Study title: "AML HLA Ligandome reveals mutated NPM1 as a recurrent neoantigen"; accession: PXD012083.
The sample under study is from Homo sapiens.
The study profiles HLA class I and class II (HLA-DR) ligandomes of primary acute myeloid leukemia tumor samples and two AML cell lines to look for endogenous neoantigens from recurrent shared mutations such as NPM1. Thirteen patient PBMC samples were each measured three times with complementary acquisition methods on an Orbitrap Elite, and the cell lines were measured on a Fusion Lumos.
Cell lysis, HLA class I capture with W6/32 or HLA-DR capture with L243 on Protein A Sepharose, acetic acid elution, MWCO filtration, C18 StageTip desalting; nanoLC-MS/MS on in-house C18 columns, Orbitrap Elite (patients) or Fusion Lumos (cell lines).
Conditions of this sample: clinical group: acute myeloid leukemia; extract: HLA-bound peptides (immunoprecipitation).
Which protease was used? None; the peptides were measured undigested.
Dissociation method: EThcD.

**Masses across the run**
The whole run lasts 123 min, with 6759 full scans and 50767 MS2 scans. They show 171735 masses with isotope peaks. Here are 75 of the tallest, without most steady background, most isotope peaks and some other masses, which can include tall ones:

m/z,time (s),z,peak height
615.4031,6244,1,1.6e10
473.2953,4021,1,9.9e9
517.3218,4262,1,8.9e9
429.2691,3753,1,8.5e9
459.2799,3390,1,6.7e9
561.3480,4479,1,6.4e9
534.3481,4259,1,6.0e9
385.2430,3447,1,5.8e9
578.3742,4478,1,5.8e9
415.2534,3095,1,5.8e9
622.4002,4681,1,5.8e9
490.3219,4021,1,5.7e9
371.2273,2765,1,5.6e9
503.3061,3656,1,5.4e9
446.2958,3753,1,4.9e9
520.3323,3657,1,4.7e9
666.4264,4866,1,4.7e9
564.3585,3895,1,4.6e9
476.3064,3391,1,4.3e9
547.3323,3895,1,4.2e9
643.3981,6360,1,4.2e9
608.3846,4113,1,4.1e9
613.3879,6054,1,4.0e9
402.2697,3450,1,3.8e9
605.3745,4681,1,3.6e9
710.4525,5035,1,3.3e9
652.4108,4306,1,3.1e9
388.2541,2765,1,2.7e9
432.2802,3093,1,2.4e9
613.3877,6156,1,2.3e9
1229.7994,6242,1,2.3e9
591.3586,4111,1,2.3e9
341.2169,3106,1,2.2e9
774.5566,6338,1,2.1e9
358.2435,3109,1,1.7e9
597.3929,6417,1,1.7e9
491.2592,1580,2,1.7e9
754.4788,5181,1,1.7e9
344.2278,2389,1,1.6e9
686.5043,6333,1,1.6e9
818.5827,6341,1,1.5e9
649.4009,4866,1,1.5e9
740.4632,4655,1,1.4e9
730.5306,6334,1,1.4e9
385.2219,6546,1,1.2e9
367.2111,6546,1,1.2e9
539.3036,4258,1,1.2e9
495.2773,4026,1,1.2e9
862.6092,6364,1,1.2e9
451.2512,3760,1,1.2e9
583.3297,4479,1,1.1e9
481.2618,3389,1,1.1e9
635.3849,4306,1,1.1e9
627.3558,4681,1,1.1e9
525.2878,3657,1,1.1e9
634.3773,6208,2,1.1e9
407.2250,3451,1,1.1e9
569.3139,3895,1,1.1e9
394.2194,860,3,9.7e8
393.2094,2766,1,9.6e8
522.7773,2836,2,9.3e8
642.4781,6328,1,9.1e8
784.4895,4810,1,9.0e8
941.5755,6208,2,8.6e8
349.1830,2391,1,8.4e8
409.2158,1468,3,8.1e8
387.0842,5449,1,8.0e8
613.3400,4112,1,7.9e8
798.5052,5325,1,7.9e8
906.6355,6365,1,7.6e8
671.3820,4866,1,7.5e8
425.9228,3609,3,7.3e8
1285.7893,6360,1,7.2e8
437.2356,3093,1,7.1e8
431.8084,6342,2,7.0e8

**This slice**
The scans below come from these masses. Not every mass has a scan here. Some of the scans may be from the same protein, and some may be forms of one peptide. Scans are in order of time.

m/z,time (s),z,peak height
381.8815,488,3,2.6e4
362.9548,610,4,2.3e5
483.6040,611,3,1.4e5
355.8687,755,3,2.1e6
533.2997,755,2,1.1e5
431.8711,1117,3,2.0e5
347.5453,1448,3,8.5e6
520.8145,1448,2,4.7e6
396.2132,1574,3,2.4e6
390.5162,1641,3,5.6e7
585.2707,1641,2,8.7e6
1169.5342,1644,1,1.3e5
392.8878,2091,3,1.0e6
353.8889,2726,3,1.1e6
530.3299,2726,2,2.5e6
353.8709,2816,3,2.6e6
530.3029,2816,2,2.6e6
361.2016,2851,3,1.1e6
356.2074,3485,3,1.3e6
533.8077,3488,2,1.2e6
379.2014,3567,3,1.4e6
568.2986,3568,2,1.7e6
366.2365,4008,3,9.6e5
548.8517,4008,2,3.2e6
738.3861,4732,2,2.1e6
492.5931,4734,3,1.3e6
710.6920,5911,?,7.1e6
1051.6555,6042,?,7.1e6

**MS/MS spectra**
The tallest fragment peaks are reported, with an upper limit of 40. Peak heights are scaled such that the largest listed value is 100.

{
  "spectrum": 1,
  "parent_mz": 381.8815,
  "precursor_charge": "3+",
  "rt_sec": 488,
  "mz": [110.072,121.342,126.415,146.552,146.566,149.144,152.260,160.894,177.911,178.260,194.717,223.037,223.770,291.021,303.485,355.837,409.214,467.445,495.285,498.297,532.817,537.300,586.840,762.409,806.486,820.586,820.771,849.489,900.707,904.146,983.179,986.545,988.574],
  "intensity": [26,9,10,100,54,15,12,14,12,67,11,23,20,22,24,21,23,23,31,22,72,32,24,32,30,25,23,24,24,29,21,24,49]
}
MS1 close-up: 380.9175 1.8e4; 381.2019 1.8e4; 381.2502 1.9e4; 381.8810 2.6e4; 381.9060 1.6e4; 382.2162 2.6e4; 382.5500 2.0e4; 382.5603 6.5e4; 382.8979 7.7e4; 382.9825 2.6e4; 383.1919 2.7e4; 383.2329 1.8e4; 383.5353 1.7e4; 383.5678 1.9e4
Peak identities: none made
Candidates, best first: none found

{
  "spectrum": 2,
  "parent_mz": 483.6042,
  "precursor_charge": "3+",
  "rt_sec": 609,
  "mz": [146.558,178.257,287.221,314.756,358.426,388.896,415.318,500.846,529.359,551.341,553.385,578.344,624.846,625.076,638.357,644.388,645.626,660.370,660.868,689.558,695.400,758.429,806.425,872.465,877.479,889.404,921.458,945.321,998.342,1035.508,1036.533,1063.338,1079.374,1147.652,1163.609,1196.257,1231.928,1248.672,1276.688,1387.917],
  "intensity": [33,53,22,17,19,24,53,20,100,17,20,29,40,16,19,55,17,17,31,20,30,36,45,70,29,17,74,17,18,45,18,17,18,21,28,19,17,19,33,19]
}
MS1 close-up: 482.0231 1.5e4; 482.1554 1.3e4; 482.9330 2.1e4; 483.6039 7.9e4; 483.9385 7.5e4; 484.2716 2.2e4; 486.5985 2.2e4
Peak identities: z5 at 578.344, z7 +NN at 806.425, z8 +D at 921.458, z9 +N at 1035.508, z10 +K at 1163.609, z11 +L at 1276.688, c2 +RL at 287.221, c3 +K at 415.318, c4 +N at 529.359, c5 +D at 644.388, c6 +N at 758.429, c7 +N at 872.465, c9 +KF at 1147.652, c10 +T at 1248.672, c10++ at 624.846, c11++ +A at 660.370
Candidates, best first:
  RLKNDNNKFTAK - firm, 99%

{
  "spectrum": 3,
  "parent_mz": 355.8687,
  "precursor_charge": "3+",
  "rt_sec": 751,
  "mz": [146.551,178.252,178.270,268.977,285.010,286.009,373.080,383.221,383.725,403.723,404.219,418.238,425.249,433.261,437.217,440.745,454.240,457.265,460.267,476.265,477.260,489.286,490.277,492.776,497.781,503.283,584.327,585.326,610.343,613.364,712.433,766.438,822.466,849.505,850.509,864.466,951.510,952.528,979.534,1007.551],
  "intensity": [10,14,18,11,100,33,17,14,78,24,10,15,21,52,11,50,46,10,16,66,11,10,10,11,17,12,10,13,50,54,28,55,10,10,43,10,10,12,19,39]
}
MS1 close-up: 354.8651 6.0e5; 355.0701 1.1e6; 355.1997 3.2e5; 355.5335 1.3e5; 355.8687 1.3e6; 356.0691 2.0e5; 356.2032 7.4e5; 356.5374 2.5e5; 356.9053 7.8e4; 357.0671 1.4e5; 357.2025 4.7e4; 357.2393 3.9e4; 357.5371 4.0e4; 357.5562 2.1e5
Peak identities: y7++ at 433.261, y8++ +E at 497.781, z4 at 457.265, z5 +R at 613.364, z6 +V at 712.433, z7++ +H at 425.249, b4 at 437.217, c4 at 454.240, c5 +R at 610.343, c6 +R at 766.438, c6++ at 383.725, c7++ +N at 440.745, c8++ +A at 476.265
Candidates, best first:
  AEHVRRNAL - firm, 99%

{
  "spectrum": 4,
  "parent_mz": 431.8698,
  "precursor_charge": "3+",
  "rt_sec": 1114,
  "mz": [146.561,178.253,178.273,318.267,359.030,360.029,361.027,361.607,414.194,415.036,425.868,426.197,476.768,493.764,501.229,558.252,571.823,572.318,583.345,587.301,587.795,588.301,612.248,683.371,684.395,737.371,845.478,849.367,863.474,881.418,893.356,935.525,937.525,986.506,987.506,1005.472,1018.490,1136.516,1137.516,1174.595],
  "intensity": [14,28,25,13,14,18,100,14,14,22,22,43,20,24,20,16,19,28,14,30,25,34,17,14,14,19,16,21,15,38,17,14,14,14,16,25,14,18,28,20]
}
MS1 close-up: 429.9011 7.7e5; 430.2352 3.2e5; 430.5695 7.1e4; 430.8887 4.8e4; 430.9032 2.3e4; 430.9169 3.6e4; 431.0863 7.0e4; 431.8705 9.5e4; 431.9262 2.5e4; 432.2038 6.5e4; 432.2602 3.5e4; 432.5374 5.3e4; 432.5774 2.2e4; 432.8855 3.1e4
Peak identities: z5 at 737.371, z7 +SG at 881.418, z8 +H at 1018.490, c3 +QMH at 414.194, c4 +S at 501.229, c5 +G at 558.252, c7 +YQ at 849.367, c8 +R at 1005.472, prec-H2O+++ at 425.868, prec-NH3+++ at 426.197
Candidates, best first:
  QMHSGYQRRM - firm, 99%

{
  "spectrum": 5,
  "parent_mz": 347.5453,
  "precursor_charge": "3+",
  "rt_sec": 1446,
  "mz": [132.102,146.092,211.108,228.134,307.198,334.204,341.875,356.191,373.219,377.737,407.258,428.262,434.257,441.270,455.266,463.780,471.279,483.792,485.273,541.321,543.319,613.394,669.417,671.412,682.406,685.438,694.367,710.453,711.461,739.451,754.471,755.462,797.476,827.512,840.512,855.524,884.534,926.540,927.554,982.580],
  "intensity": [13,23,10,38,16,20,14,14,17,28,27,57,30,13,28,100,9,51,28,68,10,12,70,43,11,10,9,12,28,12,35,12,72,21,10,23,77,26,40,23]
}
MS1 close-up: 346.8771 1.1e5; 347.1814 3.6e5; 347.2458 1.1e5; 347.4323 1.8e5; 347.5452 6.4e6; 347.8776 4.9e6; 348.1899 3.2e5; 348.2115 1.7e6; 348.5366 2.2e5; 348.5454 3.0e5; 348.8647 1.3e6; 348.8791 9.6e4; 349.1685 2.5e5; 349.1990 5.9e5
Peak identities: y1 +L at 132.102, y6 at 685.438, y8++ +QQ at 471.279, z5 at 541.321, z6 +K at 669.417, z7 +Q at 797.476, b2 +VQ at 228.134, b3 +Q at 356.191, b8++ at 455.266, c3 +VQQ at 373.219, c6 +KRP at 754.471, c6++ at 377.737, c7 +T at 855.524, c7++ at 428.262, c8++ +A at 463.780, z8+H at 926.540, b2-NH3 at 211.108, prec-NH3+++ at 341.875
Candidates, best first:
  VQQKRPTAL - firm, 99%

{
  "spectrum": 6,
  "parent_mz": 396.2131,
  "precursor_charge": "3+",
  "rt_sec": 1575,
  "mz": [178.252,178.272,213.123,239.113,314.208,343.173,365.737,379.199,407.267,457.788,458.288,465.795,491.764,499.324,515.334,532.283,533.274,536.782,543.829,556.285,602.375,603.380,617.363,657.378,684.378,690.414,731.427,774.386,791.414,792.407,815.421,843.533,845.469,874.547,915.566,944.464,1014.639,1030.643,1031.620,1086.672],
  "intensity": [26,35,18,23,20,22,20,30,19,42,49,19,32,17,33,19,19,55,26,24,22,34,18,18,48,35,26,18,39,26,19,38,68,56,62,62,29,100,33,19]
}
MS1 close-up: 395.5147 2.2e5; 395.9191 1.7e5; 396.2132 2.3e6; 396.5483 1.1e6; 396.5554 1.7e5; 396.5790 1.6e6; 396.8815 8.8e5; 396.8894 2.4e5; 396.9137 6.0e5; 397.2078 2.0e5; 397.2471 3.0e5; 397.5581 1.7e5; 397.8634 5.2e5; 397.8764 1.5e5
Peak identities: z6 at 731.427, z7 +N at 845.469, b2 +HT at 239.113, c3 +HTS at 343.173, c5 +NV at 556.285, c6 +K at 684.378, c7 +M at 815.421, c8 +E at 944.464, c9++ +K at 536.782
Candidates, best first:
  HTSNVKMEKL - firm, 99%

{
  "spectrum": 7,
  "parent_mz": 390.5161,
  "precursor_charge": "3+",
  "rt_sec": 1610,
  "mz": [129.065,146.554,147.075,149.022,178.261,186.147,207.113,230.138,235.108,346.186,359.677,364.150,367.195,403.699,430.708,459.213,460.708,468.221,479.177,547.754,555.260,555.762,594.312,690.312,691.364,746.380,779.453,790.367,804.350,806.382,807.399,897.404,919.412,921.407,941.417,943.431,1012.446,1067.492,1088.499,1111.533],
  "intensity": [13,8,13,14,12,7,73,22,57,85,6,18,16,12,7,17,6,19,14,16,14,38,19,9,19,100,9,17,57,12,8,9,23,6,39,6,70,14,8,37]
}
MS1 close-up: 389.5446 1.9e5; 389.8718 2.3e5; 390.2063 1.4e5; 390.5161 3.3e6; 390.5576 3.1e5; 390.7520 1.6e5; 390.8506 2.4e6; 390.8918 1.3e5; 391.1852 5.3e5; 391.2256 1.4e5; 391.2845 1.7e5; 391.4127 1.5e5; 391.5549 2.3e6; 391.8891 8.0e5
Peak identities: y5 at 594.312, y6 +P at 691.364, y6++ at 346.186, y7 +D at 806.382, y7++ at 403.699, y8++ +E at 468.221, z2 +AR at 230.138, z3 +H at 367.195, z7 at 790.367, z8 +E at 919.412, b2 +SF at 235.108, b3 +E at 364.150, b4 +D at 479.177, c6 at 690.312, c7 +N at 804.350, c8 +H at 941.417, c9 +A at 1012.446, y8-H2O++ at 459.213, z9+H at 1067.492, a2 at 207.113
Candidates, best first:
  SFEDPPNHAR - firm, 99%

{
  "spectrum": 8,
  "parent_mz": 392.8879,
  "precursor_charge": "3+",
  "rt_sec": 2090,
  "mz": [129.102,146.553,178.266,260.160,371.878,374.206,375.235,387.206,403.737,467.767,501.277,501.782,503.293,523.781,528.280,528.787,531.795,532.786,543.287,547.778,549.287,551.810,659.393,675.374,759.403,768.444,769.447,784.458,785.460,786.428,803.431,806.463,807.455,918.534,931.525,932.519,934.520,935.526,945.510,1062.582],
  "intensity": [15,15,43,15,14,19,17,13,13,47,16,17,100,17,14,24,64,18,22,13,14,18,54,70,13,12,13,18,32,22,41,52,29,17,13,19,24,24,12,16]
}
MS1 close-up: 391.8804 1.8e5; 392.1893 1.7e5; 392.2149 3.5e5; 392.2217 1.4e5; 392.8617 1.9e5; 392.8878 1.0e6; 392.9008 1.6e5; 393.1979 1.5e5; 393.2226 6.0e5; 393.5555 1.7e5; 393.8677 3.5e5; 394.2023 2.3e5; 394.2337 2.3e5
Peak identities: y2 +QL at 260.160, z5 at 675.374, z6 +Q at 803.431, z7 +K at 931.525, c3 +TQK at 375.235, c4 +Q at 503.293, c5 +R at 659.393, c6 +F at 806.463, c6++ at 403.737, c7 +Q at 934.520, c7++ at 467.767, c8 +Q at 1062.582, c8++ at 531.795, prec-NH3+++ at 387.206, c7 13C at 935.526
Candidates, best first:
  TQKQRFQQL - firm, 99%

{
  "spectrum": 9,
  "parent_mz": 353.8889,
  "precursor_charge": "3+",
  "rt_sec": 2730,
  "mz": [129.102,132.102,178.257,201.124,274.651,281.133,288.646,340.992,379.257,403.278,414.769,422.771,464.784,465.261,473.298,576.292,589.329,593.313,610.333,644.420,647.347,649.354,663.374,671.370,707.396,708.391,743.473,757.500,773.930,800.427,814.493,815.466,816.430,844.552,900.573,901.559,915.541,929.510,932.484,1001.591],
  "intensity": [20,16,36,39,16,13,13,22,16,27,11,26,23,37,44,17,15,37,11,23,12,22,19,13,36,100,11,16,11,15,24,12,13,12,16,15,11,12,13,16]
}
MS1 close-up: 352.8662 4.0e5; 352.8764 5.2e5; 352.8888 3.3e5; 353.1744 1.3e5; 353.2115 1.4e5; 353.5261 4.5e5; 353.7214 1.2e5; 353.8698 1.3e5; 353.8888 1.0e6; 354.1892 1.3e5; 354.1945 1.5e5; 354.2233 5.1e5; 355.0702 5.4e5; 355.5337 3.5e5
Peak identities: y1 +I at 132.102, z7 at 814.493, z8 +T at 915.541, b8++ at 464.784, c3 +KTR at 403.278, c5 +QI at 644.420, c6 +I at 757.500, c6++ at 379.257, c7++ +S at 422.771, c8++ +T at 473.298
Candidates, best first:
  KTRQIISTI - firm, 99%

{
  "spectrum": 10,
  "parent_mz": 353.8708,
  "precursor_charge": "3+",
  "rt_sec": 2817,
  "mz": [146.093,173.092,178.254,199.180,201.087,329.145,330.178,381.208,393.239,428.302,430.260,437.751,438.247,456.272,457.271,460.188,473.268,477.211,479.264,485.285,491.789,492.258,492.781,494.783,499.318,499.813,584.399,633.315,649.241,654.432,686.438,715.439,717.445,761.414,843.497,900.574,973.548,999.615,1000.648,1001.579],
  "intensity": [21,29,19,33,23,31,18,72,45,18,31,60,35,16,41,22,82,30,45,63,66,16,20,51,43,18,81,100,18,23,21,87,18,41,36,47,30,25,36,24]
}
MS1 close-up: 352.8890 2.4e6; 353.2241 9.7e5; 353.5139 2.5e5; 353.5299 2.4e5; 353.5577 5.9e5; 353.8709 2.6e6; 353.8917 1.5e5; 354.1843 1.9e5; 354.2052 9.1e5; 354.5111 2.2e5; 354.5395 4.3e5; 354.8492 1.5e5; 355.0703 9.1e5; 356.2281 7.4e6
Peak identities: y7++ at 430.260, y8++ +E at 494.783, z4 at 428.302, z5 +R at 584.399, z6 +M at 715.439, z7 +Q at 843.497, b2 +AE at 201.087, b3 +Q at 329.145, b4 +M at 460.188, c4 at 477.211, c5 +R at 633.315, c6 +K at 761.414, c6++ at 381.208, c7++ +I at 437.751, c8++ +A at 473.268, z8+H at 973.548, a2 at 173.092
Candidates, best first:
  AEQMRKIAL - firm, 99%

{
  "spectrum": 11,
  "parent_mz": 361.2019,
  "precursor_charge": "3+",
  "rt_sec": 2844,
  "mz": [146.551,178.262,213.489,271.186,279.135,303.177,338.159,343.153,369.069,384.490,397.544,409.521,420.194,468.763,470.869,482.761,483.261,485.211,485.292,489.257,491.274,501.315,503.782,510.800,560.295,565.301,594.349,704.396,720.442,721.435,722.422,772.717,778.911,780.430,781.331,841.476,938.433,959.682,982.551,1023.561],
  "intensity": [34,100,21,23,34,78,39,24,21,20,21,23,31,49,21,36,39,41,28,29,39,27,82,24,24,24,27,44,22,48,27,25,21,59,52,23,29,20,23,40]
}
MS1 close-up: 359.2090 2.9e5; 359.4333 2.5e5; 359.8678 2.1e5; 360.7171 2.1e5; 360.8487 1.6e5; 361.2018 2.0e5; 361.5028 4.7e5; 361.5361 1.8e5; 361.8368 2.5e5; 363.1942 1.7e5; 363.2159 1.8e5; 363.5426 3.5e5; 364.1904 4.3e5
Peak identities: z6 at 594.349, z7 +W at 780.430, b8++ at 482.761, c2 +ER at 303.177, c3 +W at 489.257, c4 +A at 560.295, c8++ at 491.274, b8++ 13C at 483.261
Candidates, best first:
  ERWARPPAV - firm, 99%

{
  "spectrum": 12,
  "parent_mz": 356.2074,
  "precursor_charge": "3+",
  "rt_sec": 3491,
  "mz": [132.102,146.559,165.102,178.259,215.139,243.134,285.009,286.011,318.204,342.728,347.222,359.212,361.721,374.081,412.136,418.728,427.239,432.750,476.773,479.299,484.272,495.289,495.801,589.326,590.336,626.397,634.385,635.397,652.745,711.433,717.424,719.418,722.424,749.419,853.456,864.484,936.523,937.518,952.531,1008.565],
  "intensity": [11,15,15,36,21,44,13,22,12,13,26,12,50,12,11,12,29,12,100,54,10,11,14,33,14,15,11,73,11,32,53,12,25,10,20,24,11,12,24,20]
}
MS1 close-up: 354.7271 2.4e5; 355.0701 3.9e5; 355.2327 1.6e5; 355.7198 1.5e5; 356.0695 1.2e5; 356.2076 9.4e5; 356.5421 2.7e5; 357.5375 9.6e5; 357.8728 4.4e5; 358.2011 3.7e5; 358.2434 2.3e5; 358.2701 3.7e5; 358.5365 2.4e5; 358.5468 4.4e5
Peak identities: y1 +L at 132.102, y8++ at 484.272, z5 at 589.326, z6 +K at 717.424, z6++ at 359.212, z7 +F at 864.484, z7++ at 432.750, b7++ at 418.728, c4 at 479.299, c5 +R at 635.397, c5++ at 318.204, c6 +S at 722.424, c6++ at 361.721, c7 +M at 853.456, c7++ at 427.239, c8 +V at 952.531, c8++ at 476.773, z5+H at 590.336
Candidates, best first:
  VSFKRSMVL - firm, 99%

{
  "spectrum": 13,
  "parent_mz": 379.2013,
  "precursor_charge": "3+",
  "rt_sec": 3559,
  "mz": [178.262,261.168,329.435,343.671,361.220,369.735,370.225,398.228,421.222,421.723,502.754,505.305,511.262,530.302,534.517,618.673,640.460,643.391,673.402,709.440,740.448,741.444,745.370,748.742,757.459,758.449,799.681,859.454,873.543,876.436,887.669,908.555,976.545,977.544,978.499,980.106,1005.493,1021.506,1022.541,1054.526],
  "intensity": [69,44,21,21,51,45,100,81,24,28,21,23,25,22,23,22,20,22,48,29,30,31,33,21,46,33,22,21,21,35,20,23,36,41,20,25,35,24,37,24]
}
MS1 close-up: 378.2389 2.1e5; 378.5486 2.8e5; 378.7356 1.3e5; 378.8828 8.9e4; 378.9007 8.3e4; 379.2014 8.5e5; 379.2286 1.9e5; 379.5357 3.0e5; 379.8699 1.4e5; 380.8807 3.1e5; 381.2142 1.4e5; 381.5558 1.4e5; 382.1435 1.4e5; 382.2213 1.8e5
Peak identities: y4 at 505.305, z7 at 876.436, b7++ at 421.222, b8++ +Y at 502.754, c2 +RS at 261.168, c3 +H at 398.228, c6 +YSP at 745.370, c8++ +IY at 511.262
Candidates, best first:
  RSHYSPIYL - firm, 99%

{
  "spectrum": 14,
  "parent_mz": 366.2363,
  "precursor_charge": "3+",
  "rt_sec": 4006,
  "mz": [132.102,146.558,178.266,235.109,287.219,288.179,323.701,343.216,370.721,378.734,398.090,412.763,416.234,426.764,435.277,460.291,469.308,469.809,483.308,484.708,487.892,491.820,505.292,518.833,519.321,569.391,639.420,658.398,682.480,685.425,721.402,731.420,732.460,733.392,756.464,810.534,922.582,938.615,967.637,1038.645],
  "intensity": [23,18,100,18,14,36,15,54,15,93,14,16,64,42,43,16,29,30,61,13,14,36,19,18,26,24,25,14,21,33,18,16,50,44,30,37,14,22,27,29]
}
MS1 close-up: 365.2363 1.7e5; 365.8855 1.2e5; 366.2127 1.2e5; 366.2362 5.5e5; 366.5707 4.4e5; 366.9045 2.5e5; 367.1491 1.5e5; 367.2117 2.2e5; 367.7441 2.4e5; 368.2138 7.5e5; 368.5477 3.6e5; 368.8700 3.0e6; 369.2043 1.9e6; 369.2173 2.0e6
Peak identities: y1 +L at 132.102, z5 at 569.391, z6 +L at 682.480, z7 +Q at 810.534, b7++ at 426.764, b8++ +L at 483.308, c2 +NR at 288.179, c3 +Q at 416.234, c5 +LR at 685.425, c5++ at 343.216, c6 +A at 756.464, c6++ at 378.734, c7++ +L at 435.277, c8++ +L at 491.820
Candidates, best first:
  NRQLRALLL - firm, 99%

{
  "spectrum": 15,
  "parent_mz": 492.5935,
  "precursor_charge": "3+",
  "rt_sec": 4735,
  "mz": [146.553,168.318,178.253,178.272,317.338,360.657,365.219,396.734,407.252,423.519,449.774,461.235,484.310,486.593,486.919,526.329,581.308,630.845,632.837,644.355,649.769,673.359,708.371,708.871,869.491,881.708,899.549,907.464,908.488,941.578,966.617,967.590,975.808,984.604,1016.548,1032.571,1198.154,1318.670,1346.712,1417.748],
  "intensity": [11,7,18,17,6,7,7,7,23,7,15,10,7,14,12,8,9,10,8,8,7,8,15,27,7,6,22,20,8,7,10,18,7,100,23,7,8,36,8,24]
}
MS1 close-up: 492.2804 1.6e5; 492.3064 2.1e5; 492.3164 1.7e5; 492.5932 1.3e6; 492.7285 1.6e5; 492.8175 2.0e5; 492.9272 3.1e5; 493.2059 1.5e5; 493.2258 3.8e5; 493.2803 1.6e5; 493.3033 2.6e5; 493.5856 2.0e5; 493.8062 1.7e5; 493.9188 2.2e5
Peak identities: y8 at 1032.571, y9++ +E at 581.308, y10++ +V at 630.845, z7 at 869.491, z8 +F at 1016.548, z11++ +TVE at 673.359, c4 at 461.235, c7 +FLW at 907.464, c11 at 1318.670, z11+H at 1346.712, prec-H2O+++ at 486.593, prec-NH3+++ at 486.919
Candidates, best first:
  NTVEFLWDPAKR - firm, 99%

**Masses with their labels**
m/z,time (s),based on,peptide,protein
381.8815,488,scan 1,unknown,-
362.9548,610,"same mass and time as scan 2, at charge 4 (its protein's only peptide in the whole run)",RLKNDNNKFTAK,ZFAND1 (rests on one peptide)
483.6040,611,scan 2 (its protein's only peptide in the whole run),RLKNDNNKFTAK,ZFAND1 (rests on one peptide)
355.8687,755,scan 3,AEHVRRNAL,KANSL2
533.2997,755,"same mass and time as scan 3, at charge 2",AEHVRRNAL,KANSL2
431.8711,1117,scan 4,QMHSGYQRRM,RBM14
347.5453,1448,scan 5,VQQKRPTAL,PIKFYVE
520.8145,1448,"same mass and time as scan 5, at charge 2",VQQKRPTAL,PIKFYVE
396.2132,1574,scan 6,HTSNVKMEKL,PCNT
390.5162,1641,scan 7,SFEDPPNHAR,DNMT1
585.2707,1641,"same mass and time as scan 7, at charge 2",SFEDPPNHAR,DNMT1
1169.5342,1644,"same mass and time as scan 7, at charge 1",SFEDPPNHAR,DNMT1
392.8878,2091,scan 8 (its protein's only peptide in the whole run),TQKQRFQQL,TIMM8A (rests on one peptide)
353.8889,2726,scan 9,KTRQIISTI,FDFT1
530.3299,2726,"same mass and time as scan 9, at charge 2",KTRQIISTI,FDFT1
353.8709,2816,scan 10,AEQMRKIAL,SQSTM1
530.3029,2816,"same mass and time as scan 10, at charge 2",AEQMRKIAL,SQSTM1
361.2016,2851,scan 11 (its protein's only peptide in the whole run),ERWARPPAV,FCHSD2 (rests on one peptide)
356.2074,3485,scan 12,VSFKRSMVL,DNMT1
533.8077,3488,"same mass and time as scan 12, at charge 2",VSFKRSMVL,DNMT1
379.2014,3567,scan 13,RSHYSPIYL,FDFT1
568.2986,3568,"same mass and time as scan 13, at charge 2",RSHYSPIYL,FDFT1
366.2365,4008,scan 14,NRQLRALLL,TMEM201
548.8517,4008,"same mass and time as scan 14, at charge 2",NRQLRALLL,TMEM201
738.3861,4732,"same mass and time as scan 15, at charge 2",NTVEFLWDPAKR,TFCP2
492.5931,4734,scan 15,NTVEFLWDPAKR,TFCP2
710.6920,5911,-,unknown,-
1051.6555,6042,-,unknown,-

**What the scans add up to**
- Scans 7 and 12: 2 peptides of DNA (cytosine-5)-methyltransferase 1 (DNMT1, P26358). These scans cover residues 1095-1104 and 1272-1280 of its 1616 residues.
- Scans 9 and 13: 2 peptides of Squalene synthase (FDFT1, P37268). These scans cover residues 358-366 and 379-387 of its 417 residues.